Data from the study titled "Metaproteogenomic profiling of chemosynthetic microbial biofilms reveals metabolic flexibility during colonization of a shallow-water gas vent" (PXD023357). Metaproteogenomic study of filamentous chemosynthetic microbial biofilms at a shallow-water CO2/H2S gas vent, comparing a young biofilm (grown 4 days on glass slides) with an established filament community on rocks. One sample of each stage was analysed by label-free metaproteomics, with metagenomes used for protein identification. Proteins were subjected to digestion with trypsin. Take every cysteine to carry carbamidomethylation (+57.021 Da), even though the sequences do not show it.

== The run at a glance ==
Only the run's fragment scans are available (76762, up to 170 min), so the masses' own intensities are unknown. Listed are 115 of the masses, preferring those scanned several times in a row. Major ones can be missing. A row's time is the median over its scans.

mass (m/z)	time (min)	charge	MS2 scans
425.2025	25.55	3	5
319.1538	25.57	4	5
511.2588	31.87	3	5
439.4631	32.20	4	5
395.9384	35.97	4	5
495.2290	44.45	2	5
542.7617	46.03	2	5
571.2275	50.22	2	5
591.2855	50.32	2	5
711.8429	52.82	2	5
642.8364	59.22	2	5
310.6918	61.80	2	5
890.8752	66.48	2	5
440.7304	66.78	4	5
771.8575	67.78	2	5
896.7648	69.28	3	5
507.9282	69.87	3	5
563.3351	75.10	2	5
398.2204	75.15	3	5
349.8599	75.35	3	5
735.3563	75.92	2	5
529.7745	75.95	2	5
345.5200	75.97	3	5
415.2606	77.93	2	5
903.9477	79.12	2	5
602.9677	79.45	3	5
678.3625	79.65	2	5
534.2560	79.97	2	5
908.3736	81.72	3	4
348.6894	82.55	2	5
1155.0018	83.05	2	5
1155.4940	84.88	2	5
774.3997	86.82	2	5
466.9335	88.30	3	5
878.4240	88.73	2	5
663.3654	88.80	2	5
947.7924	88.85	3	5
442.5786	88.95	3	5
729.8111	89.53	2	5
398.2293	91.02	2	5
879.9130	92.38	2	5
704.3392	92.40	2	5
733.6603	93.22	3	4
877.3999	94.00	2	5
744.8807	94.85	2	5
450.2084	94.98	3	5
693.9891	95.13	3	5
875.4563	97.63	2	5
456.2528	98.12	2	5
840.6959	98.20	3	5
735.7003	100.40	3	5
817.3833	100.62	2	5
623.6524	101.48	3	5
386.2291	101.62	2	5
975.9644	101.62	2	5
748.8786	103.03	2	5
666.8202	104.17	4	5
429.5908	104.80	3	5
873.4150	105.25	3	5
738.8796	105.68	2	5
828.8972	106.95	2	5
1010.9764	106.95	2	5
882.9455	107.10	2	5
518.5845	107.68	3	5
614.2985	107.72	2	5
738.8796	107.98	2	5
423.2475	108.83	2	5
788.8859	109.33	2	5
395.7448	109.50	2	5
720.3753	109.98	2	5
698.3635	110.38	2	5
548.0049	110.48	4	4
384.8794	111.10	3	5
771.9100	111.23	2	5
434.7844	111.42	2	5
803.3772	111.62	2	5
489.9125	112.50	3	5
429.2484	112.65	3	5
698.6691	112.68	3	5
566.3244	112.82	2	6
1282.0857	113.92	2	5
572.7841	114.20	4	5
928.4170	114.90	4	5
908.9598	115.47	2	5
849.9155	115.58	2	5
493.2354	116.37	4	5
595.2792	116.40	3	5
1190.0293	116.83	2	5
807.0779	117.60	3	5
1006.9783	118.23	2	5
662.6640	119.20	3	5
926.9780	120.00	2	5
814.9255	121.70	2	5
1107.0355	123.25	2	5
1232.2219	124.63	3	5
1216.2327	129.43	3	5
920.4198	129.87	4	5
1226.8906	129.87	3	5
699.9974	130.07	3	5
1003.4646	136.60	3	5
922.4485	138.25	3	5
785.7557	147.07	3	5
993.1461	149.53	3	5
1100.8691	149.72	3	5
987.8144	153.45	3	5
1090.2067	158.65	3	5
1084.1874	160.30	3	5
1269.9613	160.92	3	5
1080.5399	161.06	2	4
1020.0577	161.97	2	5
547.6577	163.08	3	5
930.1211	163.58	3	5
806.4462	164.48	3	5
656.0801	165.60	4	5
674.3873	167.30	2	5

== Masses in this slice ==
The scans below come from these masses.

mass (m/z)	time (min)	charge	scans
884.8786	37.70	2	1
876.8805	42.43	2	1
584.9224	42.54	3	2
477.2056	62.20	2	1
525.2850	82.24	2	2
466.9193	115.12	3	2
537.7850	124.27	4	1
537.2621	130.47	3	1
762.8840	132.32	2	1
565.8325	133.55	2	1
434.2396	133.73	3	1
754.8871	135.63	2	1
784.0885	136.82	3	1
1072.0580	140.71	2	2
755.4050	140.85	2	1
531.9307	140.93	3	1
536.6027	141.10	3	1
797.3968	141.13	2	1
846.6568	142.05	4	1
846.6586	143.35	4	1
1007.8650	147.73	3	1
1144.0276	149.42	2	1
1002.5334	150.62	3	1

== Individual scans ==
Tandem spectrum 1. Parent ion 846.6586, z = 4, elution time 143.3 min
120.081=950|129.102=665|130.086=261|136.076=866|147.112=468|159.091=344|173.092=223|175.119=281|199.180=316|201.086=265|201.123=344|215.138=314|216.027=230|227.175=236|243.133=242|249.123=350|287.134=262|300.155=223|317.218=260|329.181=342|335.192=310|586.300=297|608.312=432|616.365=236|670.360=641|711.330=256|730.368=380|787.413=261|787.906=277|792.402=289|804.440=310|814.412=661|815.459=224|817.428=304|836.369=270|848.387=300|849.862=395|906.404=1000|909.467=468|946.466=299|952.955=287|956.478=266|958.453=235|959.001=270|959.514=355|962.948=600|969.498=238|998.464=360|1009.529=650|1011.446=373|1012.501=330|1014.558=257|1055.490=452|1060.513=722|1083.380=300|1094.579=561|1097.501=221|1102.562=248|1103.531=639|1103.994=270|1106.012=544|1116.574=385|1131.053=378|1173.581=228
Possible sequences:
- AEMM[Oxidation]QVM[Oxidation]DDIGLTVMLGHHEVAQAQGEIGIK (prob. 45%)
- AEM[Oxidation]MQVM[Oxidation]DDIGLTVMLGHHEVAQAQGEIGIK (prob. 25%)
- AEM[Oxidation]M[Oxidation]QVMDDIGLTVMLGHHEVAQAQGEIGIK (prob. 20%)
Peak identities for the leading candidate: 147.112 (y1), 317.218 (y3), 616.365 (y6), 815.459 (y8), 1014.558 (y10), 787.413 (y15²⁺), 909.467 (y17²⁺), 959.001 (y18²⁺), 1009.529 (y19²⁺), 1094.579 (y21²⁺), 201.086 (b2), 1083.380 (b9), 129.102 (y1-H2O), 130.086 (y1-NH3), 173.092 (a2)

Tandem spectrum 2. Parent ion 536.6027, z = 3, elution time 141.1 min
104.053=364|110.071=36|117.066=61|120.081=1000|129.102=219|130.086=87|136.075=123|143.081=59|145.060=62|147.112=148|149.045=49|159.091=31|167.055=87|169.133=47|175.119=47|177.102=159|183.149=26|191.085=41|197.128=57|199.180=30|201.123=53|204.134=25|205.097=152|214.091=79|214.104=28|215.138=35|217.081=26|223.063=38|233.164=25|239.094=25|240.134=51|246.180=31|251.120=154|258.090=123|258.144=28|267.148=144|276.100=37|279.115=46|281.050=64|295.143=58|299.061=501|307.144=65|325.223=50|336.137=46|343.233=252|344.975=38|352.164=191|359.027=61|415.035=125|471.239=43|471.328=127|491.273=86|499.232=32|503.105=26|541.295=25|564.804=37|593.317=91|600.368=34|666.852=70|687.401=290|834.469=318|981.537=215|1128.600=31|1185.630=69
Possible sequences: none found

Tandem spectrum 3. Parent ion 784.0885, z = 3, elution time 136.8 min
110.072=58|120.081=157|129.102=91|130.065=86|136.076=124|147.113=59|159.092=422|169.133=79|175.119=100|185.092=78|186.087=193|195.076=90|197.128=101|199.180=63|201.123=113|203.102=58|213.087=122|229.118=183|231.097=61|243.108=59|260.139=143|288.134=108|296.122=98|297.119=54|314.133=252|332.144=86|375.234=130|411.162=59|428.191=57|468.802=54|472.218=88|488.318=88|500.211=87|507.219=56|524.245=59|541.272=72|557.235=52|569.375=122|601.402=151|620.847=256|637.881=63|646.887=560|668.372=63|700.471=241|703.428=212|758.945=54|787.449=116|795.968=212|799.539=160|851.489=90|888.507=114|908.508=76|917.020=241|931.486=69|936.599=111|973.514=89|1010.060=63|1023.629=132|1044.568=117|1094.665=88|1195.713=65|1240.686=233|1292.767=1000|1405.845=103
Possible sequences:
- ETTWGGQGQLPTASHVVLILSR (prob. 99%)
Peak identities: 175.119 (y1), 375.234 (y3), 488.318 (y4), 601.402 (y5), 700.471 (y6), 799.539 (y7), 936.599 (y8), 468.802 (y8²⁺), 1023.629 (y9), 1094.665 (y10), 1195.713 (y11), 1292.767 (y12), 646.887 (y12²⁺), 1405.845 (y13), 703.428 (y13²⁺), 795.968 (y15²⁺), 888.507 (y17²⁺), 917.020 (y18²⁺), 1010.060 (y19²⁺), 231.097 (b2), 332.144 (b3), 637.881 (y12-H2O²⁺), 758.945 (y14-NH3²⁺), 787.449 (y15-NH3²⁺), 851.489 (y16-NH3²⁺), 908.508 (y18-NH3²⁺), 213.087 (b2-H2O), 314.133 (b3-H2O), 500.211 (b4-H2O), 557.235 (b5-H2O), 203.102 (a2), 186.087 (internal-GQ), 201.123 (internal-LS), 243.108 (internal-GGQ), 260.139 (internal-TW-CO), 288.134 (internal-TW), 110.072 (imm H), 159.092 (imm W)

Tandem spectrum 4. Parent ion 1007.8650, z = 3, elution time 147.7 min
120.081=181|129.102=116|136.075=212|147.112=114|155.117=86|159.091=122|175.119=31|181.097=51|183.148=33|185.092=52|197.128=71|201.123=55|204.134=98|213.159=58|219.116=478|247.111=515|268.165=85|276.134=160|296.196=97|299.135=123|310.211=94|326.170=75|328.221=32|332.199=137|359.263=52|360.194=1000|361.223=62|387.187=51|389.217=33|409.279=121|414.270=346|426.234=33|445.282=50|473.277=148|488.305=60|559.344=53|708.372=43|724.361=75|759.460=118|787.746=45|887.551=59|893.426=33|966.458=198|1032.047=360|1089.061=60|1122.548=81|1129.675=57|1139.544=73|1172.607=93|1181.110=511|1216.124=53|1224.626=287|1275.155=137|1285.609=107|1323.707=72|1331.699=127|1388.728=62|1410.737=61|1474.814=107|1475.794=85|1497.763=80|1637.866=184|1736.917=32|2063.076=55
Possible sequences: no reliable match

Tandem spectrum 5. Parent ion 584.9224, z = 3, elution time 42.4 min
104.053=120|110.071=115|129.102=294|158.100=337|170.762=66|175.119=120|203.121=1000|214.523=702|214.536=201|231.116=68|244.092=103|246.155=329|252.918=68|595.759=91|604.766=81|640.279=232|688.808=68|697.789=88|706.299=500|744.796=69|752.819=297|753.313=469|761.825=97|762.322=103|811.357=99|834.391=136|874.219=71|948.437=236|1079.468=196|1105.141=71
Possible sequences:
- MVQDAEMNKSEDEAR (prob. 99%)
Peak identities: 175.119 (y1), 246.155 (y2), 706.299 (y6), 834.391 (y7), 948.437 (y8), 1079.468 (y9), 604.766 (y10²⁺), 640.279 (y11²⁺), 697.789 (y12²⁺), 761.825 (y13²⁺), 811.357 (y14²⁺), 231.116 (b2), 595.759 (y10-H2O²⁺), 752.819 (y13-H2O²⁺), 753.313 (y13-NH3²⁺), 203.121 (a2), 244.092 (internal-QD), 104.053 (imm M), 762.322 (y13²⁺ 13C)

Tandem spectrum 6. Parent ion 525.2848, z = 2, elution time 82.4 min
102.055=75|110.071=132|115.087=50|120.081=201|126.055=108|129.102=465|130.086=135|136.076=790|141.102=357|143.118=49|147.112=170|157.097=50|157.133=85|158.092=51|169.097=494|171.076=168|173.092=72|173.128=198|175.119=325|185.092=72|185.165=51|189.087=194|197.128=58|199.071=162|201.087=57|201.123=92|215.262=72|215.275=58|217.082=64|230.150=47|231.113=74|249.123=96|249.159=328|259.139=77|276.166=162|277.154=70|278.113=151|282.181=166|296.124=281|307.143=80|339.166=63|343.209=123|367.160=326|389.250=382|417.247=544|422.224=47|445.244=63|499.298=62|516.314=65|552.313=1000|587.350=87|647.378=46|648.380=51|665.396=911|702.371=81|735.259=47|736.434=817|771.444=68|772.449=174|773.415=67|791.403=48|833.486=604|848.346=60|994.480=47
Possible sequences:
- ESPALYITR (prob. 99%)
Peak identities: 175.119 (y1), 276.166 (y2), 389.250 (y3), 552.313 (y4), 665.396 (y5), 736.434 (y6), 833.486 (y7), 417.247 (y7²⁺), 217.082 (b2), 158.092 (y1-NH3), 259.139 (y2-NH3), 199.071 (b2-H2O), 296.124 (b3-H2O), 367.160 (b4-H2O), 102.055 (a1), 189.087 (a2), 141.102 (internal-PA-CO), 157.097 (internal-SP-CO), 169.097 (internal-PA), 185.092 (internal-SP), 249.159 (internal-LY-CO), 277.154 (internal-LY), 282.181 (internal-PAL), 445.244 (internal-PALY), 136.076 (imm Y)

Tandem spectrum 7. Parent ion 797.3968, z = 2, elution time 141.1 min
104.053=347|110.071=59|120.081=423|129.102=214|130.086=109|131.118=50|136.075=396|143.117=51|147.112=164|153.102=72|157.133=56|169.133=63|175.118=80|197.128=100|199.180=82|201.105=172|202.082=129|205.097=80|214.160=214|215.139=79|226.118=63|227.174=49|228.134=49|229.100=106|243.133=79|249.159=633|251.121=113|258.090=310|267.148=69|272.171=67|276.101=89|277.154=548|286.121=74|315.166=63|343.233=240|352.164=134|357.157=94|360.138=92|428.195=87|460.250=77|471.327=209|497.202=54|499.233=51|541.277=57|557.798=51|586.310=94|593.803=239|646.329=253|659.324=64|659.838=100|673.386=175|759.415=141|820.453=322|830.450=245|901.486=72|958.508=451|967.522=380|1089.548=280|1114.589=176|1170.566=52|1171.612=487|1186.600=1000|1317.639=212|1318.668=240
Possible sequences:
- GSMFGFFFSDKPVK (prob. 90%)
Peak identities: 147.112 (y1), 343.233 (y3), 471.327 (y4), 673.386 (y6), 820.453 (y7), 967.522 (y8), 1114.589 (y9), 557.798 (y9²⁺), 1171.612 (y10), 586.310 (y10²⁺), 1318.668 (y11), 659.838 (y11²⁺), 276.101 (b3), 129.102 (y1-H2O), 130.086 (y1-NH3), 258.090 (b3-H2O), 352.164 (internal-FGF), 497.202 (internal-FFSD), 499.233 (internal-FGFF), 104.053 (imm M), 120.081 (imm F)

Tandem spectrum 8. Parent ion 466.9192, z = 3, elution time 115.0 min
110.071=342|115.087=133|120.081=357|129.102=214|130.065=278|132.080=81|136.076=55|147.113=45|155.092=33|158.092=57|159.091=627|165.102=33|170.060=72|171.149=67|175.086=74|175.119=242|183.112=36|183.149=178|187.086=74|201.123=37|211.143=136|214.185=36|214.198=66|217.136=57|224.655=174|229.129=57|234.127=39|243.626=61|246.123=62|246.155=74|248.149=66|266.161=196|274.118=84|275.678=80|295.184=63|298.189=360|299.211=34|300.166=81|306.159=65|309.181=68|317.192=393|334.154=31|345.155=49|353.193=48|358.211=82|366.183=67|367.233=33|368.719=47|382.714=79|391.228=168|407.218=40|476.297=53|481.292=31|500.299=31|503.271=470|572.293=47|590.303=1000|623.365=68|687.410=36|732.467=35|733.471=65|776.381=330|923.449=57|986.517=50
Possible sequences:
- HKPIFWSWAAR (prob. 99%)
Peak identities: 175.119 (y1), 246.155 (y2), 317.192 (y3), 503.271 (y4), 590.303 (y5), 776.381 (y6), 923.449 (y7), 266.161 (b2), 476.297 (b4), 623.365 (b5), 158.092 (y1-NH3), 229.129 (y2-NH3), 300.166 (y3-NH3), 243.626 (y4-NH3²⁺), 572.293 (y5-H2O), 248.149 (b2-H2O), 183.149 (internal-PI-CO), 211.143 (internal-PI), 246.123 (internal-WS-CO), 274.118 (internal-WS), 306.159 (internal-FW-CO), 334.154 (internal-FW), 345.155 (internal-SWA), 358.211 (internal-PIF), 110.071 (imm H), 120.081 (imm F), 159.091 (imm W)

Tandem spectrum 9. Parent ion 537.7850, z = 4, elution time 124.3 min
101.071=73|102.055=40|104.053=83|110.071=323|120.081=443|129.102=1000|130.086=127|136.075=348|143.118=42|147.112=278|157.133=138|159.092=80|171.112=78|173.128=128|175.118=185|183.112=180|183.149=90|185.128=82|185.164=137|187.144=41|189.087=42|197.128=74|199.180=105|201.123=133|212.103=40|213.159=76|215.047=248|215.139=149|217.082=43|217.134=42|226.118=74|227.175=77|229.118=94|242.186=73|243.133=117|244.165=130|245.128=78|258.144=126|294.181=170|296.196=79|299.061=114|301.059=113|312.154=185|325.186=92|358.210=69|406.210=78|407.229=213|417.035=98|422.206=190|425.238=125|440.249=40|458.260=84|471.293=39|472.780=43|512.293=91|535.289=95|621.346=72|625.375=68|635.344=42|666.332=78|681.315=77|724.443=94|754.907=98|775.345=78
Possible sequences:
- TDKIILIHN[Deamidated]GYVNMIM[Oxidation]QK (prob. 70%)
- TDKIILIHN[Deamidated]GYVNM[Oxidation]IMQK (prob. 10%)
- something else (prob. 20%)
Peak identities for the leading candidate: 147.112 (y1), 422.206 (y3), 535.289 (y4), 666.332 (y5), 217.082 (b2), 458.260 (b4), 635.344 (b11²⁺), 129.102 (y1-H2O), 130.086 (y1-NH3), 258.144 (y2-NH3), 358.210 (y3-CH4SO), 471.293 (y4-CH4SO), 440.249 (b4-H2O), 189.087 (a2), 101.071 (imm Q), 104.053 (imm M), 110.071 (imm H), 136.075 (imm Y)

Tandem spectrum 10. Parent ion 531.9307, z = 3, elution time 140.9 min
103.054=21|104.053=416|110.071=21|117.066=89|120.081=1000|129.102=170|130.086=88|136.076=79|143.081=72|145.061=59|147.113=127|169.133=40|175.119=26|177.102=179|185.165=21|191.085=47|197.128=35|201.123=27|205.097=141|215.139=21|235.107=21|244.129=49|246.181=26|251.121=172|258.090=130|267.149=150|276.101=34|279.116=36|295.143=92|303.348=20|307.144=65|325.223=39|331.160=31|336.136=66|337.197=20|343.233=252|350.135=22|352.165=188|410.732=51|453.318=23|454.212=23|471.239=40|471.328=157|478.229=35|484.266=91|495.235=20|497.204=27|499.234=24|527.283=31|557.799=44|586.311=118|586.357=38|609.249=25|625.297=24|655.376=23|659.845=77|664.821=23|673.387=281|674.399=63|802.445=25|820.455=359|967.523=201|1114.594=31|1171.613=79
The same neutral mass as scan 7, at another charge and at about the same time. The peaks in common include that scan's y6, y7, y8, y9, y9²⁺, y10, y10²⁺ and y11²⁺.
Possible sequences:
- GSMFGFFFSDKPVK (prob. 99%)
Peak identities: 147.113 (y1), 246.181 (y2), 343.233 (y3), 471.328 (y4), 586.357 (y5), 673.387 (y6), 337.197 (y6²⁺), 820.455 (y7), 410.732 (y7²⁺), 967.523 (y8), 484.266 (y8²⁺), 1114.594 (y9), 557.799 (y9²⁺), 1171.613 (y10), 586.311 (y10²⁺), 659.845 (y11²⁺), 145.061 (b2), 276.101 (b3), 129.102 (y1-H2O), 130.086 (y1-NH3), 325.223 (y3-H2O), 453.318 (y4-H2O), 655.376 (y6-H2O), 802.445 (y7-H2O), 258.090 (b3-H2O), 609.249 (b6-H2O), 117.066 (a2), 169.133 (internal-PV-CO), 177.102 (internal-FG-CO), 197.128 (internal-PV), 205.097 (internal-FG), 235.107 (internal-FS), 244.129 (internal-DK), 251.121 (internal-MF-CO), 267.149 (internal-FF-CO), 279.116 (internal-MF), 295.143 (internal-FF), 331.160 (internal-SDK), 336.136 (internal-MFG), 350.135 (internal-FSD), 352.165 (internal-FGF), 478.229 (internal-FSDK), 497.204 (internal-FFSD), 499.234 (internal-FGFF), 104.053 (imm M), 120.081 (imm F)

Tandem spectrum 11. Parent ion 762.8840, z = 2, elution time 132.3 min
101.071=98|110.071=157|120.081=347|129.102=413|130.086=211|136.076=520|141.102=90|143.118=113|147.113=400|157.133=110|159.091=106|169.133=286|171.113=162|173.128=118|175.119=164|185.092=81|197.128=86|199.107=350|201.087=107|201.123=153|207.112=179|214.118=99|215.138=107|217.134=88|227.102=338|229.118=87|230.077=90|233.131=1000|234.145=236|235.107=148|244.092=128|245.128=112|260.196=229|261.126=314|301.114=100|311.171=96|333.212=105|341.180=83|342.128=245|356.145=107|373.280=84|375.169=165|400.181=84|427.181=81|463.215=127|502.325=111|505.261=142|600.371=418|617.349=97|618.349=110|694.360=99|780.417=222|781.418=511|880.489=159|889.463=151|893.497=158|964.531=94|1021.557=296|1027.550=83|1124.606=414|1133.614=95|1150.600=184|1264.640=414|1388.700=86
Possible sequences: unassigned

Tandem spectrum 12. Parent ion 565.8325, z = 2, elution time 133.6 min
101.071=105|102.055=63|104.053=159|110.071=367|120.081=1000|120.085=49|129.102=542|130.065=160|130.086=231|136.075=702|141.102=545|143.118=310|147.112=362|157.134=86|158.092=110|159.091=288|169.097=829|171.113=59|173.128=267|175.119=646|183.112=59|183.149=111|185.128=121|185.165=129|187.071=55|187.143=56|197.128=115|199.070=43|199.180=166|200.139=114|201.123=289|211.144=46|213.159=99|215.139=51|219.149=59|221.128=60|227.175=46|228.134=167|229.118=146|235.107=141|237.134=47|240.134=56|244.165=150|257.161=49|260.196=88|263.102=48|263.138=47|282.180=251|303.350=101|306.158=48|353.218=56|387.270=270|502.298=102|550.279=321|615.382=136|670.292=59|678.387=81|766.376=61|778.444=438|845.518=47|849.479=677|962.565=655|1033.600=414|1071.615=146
Possible sequences:
- PALAYLDIVR (prob. 99%)
Peak identities: 175.119 (y1), 387.270 (y3), 502.298 (y4), 615.382 (y5), 778.444 (y6), 849.479 (y7), 962.565 (y8), 1033.600 (y9), 169.097 (b2), 282.180 (b3), 353.218 (b4), 158.092 (y1-NH3), 257.161 (y2-NH3), 141.102 (a2), 157.134 (internal-AL-CO), 185.128 (internal-AL), 185.165 (internal-IV-CO), 201.123 (internal-LD-CO), 213.159 (internal-IV), 229.118 (internal-LD), 235.107 (internal-AY), 136.075 (imm Y)

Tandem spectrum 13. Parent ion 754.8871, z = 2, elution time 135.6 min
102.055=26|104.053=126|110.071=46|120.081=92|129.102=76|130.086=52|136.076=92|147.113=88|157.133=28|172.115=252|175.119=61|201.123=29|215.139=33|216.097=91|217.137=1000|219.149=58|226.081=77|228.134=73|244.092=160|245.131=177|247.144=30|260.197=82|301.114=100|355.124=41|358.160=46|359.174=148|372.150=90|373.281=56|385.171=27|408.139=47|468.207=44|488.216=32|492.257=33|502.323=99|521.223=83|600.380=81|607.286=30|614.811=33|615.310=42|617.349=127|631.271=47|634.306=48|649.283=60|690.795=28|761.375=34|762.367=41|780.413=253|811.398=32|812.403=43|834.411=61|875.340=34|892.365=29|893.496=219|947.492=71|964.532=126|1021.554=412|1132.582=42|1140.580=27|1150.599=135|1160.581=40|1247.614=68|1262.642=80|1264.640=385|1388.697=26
Possible sequences: unassigned

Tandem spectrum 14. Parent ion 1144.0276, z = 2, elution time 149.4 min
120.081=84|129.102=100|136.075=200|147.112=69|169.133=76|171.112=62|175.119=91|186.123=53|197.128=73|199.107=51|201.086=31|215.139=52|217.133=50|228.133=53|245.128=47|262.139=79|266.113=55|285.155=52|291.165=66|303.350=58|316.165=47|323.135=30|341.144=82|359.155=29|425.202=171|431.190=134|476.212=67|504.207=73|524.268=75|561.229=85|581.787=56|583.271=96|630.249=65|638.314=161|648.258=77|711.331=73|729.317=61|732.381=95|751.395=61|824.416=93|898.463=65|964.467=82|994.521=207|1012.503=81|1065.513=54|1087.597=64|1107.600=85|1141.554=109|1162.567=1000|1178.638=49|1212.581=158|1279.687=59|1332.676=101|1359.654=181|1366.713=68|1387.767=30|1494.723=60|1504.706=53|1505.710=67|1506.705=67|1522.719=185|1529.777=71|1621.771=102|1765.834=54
Possible sequences:
- EATGYGSVYFAENFLNVYDK (prob. 99%)
Peak identities: 147.112 (y1), 262.139 (y2), 425.202 (y3), 524.268 (y4), 638.314 (y5), 751.395 (y6), 898.463 (y7), 1012.503 (y8), 1141.554 (y9), 1212.581 (y10), 1359.654 (y11), 1522.719 (y12), 1621.771 (y13), 1765.834 (y15), 201.086 (b2), 359.155 (b4), 129.102 (y1-H2O), 1504.706 (y12-H2O), 341.144 (b4-H2O), 504.207 (b5-H2O), 561.229 (b6-H2O), 648.258 (b7-H2O), 120.081 (imm F), 136.075 (imm Y), 1505.710 (y12-H2O 13C), 1506.705 (y12-H2O 13C2)

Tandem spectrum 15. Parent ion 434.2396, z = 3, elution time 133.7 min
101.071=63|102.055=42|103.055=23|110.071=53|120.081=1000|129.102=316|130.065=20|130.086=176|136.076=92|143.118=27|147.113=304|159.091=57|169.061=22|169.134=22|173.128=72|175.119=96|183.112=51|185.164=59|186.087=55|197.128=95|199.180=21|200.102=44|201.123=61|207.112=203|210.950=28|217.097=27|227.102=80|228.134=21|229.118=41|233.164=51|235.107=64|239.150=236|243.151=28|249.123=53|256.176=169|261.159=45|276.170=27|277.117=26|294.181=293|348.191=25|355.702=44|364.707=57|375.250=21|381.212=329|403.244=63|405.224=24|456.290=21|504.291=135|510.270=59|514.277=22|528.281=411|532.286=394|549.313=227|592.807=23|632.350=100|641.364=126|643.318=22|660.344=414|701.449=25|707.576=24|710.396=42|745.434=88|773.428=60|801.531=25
Possible sequences:
- VRFEQLFSFK (prob. 99%)
Peak identities: 147.113 (y1), 294.181 (y2), 381.212 (y3), 528.281 (y4), 641.364 (y5), 256.176 (b2), 403.244 (b3), 532.286 (b4), 660.344 (b5), 773.428 (b6), 129.102 (y1-H2O), 130.086 (y1-NH3), 276.170 (y2-H2O), 510.270 (y4-H2O), 592.807 (y9-NH3²⁺), 239.150 (b2-NH3), 120.081 (b2-NH3²⁺), 514.277 (b4-H2O), 643.318 (b5-NH3), 375.250 (a3), 504.291 (a4), 632.350 (a5), 745.434 (a6), 207.112 (internal-FS-CO), 217.097 (internal-FS-H2O), 233.164 (internal-LF-CO), 235.107 (internal-FS), 249.123 (internal-FE-CO), 261.159 (internal-LF), 277.117 (internal-FE), 348.191 (internal-LFS), 101.071 (imm Q), 102.055 (imm E)

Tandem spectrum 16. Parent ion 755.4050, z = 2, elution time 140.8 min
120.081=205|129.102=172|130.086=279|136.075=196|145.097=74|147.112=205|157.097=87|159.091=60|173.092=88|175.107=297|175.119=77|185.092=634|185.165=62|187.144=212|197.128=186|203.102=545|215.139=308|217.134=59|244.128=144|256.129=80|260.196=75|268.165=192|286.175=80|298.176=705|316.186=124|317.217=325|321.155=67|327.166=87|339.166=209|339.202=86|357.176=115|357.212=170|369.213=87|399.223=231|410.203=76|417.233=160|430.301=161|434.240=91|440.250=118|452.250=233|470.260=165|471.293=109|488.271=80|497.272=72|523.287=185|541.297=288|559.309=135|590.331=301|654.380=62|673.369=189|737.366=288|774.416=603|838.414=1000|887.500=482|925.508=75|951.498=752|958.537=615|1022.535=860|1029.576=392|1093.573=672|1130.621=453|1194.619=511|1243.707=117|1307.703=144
Possible sequences:
- TTLTAAITM[Oxidation]CLGLK (prob. 99%)
Peak identities: 147.112 (y1), 260.196 (y2), 317.217 (y3), 430.301 (y4), 590.331 (y5), 737.366 (y6), 838.414 (y7), 951.498 (y8), 1022.535 (y9), 1093.573 (y10), 1194.619 (y11), 1307.703 (y12), 203.102 (b2), 316.186 (b3), 417.233 (b4), 488.271 (b5), 559.309 (b6), 129.102 (y1-H2O), 130.086 (y1-NH3), 673.369 (y6-CH4SO), 774.416 (y7-CH4SO), 887.500 (y8-CH4SO), 958.537 (y9-CH4SO), 1029.576 (y10-CH4SO), 1130.621 (y11-CH4SO), 1243.707 (y12-CH4SO), 185.092 (b2-H2O), 298.176 (b3-H2O), 399.223 (b4-H2O), 470.260 (b5-H2O), 541.297 (b6-H2O), 654.380 (b7-H2O), 175.107 (a2), 145.097 (internal-TA-CO), 173.092 (internal-TA), 187.144 (internal-TL-CO), 197.128 (internal-TL-H2O), 215.139 (internal-TL), 244.128 (internal-TAA), 268.165 (internal-LTA-H2O), 286.175 (internal-LTA), 357.212 (internal-LTAA)

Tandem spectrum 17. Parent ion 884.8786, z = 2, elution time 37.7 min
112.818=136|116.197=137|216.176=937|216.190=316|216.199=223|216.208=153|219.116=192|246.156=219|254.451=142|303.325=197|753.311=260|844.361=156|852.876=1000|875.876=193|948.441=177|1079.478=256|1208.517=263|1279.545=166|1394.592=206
Compared with scan 5, the neutral mass is about 16.00 Da heavier. The peaks in common include that scan's y2, y8 and y9.
Possible sequences:
- M[Oxidation]VQDAEMNKSEDEAR (prob. 90%)
Peak identities: 246.156 (y2), 948.441 (y8), 1079.478 (y9), 1208.517 (y10), 1394.592 (y12), 1279.545 (b11), 753.311 (b13-H2O²⁺), 219.116 (a2), 852.876 (prec-CH4SO²⁺), 875.876 (prec-H2O²⁺)

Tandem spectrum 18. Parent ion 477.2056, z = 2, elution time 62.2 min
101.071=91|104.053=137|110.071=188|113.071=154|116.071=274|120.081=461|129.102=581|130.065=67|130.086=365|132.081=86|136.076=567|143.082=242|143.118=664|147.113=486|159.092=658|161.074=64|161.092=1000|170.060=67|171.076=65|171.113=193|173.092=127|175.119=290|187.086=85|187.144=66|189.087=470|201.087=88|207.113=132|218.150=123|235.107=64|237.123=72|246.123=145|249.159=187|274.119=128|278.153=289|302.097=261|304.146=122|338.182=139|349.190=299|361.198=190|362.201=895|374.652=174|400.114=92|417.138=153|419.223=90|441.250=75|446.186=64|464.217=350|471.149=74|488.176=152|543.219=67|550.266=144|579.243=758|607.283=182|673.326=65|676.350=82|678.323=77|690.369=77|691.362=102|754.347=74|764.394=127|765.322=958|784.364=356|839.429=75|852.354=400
Possible sequences:
- TSWDDAMK (prob. 99%)
Peak identities: 147.113 (y1), 278.153 (y2), 349.190 (y3), 464.217 (y4), 579.243 (y5), 765.322 (y6), 852.354 (y7), 189.087 (b2), 129.102 (y1-H2O), 130.086 (y1-NH3), 374.652 (y6-NH3²⁺), 171.076 (b2-H2O), 161.092 (a2), 246.123 (internal-SW-CO), 274.119 (internal-SW), 302.097 (internal-DDA), 417.138 (internal-WDD), 488.176 (internal-WDDA), 104.053 (imm M), 159.092 (imm W)

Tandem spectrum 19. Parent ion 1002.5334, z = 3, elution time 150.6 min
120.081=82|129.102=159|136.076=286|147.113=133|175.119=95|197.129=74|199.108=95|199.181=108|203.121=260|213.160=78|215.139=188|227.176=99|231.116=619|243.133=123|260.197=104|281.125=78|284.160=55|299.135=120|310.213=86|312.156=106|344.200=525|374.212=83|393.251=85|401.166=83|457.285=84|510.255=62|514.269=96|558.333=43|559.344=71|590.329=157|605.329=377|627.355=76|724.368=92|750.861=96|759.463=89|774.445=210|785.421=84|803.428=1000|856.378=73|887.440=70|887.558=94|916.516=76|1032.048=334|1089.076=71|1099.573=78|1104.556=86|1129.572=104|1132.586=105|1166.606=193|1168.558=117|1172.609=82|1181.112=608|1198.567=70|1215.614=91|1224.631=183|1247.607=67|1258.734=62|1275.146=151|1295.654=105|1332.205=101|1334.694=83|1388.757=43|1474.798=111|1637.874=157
Possible sequences: no reliable match

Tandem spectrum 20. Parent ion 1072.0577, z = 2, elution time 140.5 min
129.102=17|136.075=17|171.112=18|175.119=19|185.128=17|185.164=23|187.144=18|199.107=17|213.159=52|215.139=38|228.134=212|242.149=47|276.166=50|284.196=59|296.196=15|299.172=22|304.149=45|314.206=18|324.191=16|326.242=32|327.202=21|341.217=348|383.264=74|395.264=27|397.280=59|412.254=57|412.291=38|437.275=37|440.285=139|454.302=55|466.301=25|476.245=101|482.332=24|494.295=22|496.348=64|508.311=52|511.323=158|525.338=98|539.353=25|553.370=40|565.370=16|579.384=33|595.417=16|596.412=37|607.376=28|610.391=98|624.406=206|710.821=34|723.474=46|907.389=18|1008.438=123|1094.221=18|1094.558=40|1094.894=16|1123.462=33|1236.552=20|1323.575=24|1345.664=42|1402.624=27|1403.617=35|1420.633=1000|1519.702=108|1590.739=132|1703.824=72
Possible sequences: no reliable match

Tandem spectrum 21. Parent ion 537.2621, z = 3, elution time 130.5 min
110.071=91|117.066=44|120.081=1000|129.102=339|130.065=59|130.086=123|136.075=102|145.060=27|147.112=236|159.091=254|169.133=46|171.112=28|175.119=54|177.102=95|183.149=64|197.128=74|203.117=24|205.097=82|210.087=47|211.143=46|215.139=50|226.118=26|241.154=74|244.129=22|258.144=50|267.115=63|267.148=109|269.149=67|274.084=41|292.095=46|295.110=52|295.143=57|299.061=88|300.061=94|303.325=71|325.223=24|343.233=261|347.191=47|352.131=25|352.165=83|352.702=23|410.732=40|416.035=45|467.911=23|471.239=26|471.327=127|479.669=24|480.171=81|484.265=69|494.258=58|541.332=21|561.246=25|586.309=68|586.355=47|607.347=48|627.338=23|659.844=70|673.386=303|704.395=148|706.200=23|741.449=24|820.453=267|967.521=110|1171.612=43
Relative to scan 7, this peptide measures about 15.99 Da heavier. Recurring here: scan 7's y3, y4, y6, y7, y8, y10, y10²⁺ and y11²⁺.
Possible sequences:
- GSM[Oxidation]FGFFFSDKPVK (prob. 99%)
Peak identities: 147.112 (y1), 343.233 (y3), 471.327 (y4), 586.355 (y5), 673.386 (y6), 820.453 (y7), 410.732 (y7²⁺), 967.521 (y8), 484.265 (y8²⁺), 1171.612 (y10), 586.309 (y10²⁺), 659.844 (y11²⁺), 145.060 (b2), 292.095 (b3), 129.102 (y1-H2O), 130.086 (y1-NH3), 325.223 (y3-H2O), 274.084 (b3-H2O), 117.066 (a2), 169.133 (internal-PV-CO), 177.102 (internal-FG-CO), 197.128 (internal-PV), 205.097 (internal-FG), 244.129 (internal-DK), 267.115 (internal-M[Oxidation]F-CO), 267.148 (internal-FF-CO), 295.110 (internal-M[Oxidation]F), 295.143 (internal-FF), 352.131 (internal-M[Oxidation]FG), 352.165 (internal-FGF), 120.081 (imm F)
Apparently also in the isolation window: KLEAVVKDPASDWPLFAEK (4+, m/z 536.54): 347.191 (y3), 494.258 (y4), 541.332 (b5), 607.347 (y5), 704.395 (y6)

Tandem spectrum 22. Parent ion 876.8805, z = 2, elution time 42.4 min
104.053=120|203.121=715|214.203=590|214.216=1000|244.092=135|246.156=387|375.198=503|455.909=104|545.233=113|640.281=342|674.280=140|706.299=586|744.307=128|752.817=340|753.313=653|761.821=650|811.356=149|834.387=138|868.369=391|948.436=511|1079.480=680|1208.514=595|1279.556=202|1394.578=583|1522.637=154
The same neutral mass as scan 5, in a different charge state and at about the same time. Shared peaks include that scan's y2, y6, y7, y8, y9, y11²⁺, y13²⁺ and y14²⁺.
Possible sequences:
- MVQDAEMNKSEDEAR (prob. 99%)
Peak identities: 246.156 (y2), 375.198 (y3), 706.299 (y6), 834.387 (y7), 948.436 (y8), 1079.480 (y9), 1208.514 (y10), 1279.556 (y11), 640.281 (y11²⁺), 1394.578 (y12), 1522.637 (y13), 761.821 (y13²⁺), 811.356 (y14²⁺), 545.233 (b5), 674.280 (b6), 752.817 (y13-H2O²⁺), 753.313 (y13-NH3²⁺), 203.121 (a2), 868.369 (prec-NH3²⁺), 244.092 (internal-QD), 104.053 (imm M)

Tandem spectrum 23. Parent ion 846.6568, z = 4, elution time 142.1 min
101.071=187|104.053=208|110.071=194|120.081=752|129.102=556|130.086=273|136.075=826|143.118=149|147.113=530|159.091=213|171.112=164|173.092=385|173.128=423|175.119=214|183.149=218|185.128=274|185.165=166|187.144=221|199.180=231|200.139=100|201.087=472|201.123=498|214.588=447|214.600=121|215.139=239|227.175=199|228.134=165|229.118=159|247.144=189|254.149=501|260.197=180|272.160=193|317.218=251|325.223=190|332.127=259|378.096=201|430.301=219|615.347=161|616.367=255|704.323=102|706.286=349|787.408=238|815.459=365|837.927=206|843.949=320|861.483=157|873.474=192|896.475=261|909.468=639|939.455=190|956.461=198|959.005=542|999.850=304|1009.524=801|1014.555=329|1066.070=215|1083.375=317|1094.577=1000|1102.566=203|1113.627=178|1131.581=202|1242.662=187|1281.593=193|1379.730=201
Possible sequences:
- AEMM[Oxidation]QVM[Oxidation]DDIGLTVMLGHHEVAQAQGEIGIK (prob. 95%)
Peak identities: 147.113 (y1), 260.197 (y2), 317.218 (y3), 430.301 (y4), 616.367 (y6), 815.459 (y8), 1014.555 (y10), 1113.627 (y11), 1242.662 (y12), 1379.730 (y13), 787.408 (y15²⁺), 843.949 (y16²⁺), 909.468 (y17²⁺), 959.005 (y18²⁺), 1009.524 (y19²⁺), 1066.070 (y20²⁺), 1094.577 (y21²⁺), 201.087 (b2), 332.127 (b3), 706.286 (b6), 1083.375 (b9), 129.102 (y1-H2O), 130.086 (y1-NH3), 173.092 (a2), 143.118 (internal-IG-CO), 171.112 (internal-IG), 173.128 (internal-TV-CO), 187.144 (internal-LT-CO), 200.139 (internal-QV-CO), 201.123 (internal-TV), 215.139 (internal-LT), 228.134 (internal-QV), 229.118 (internal-DI), 254.149 (internal-GLT-H2O), 272.160 (internal-GLT), 378.096 (internal-M[Oxidation]DD), 101.071 (imm Q), 104.053 (imm M), 110.071 (imm H)

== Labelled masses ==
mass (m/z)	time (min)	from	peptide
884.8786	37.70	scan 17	M[Oxidation]VQDAEMNKSEDEAR
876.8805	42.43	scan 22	MVQDAEMNKSEDEAR
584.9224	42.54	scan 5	MVQDAEMNKSEDEAR
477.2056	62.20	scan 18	TSWDDAMK
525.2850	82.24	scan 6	ESPALYITR
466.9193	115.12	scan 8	HKPIFWSWAAR
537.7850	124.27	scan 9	TDKIILIHN[Deamidated]GYVNMIM[Oxidation]QK (uncertain)
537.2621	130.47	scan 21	GSM[Oxidation]FGFFFSDKPVK
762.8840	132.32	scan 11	unknown
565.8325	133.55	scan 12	PALAYLDIVR
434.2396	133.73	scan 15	VRFEQLFSFK
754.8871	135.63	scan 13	unknown
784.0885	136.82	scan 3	ETTWGGQGQLPTASHVVLILSR
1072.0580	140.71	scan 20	unknown
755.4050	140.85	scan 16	TTLTAAITM[Oxidation]CLGLK
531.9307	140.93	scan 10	GSMFGFFFSDKPVK
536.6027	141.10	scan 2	unknown
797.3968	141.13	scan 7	GSMFGFFFSDKPVK
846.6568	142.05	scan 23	AEMM[Oxidation]QVM[Oxidation]DDIGLTVMLGHHEVAQAQGEIGIK
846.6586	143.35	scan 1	AEMM[Oxidation]QVM[Oxidation]DDIGLTVMLGHHEVAQAQGEIGIK (site uncertain)
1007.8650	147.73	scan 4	unknown
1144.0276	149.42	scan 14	EATGYGSVYFAENFLNVYDK
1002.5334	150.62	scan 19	unknown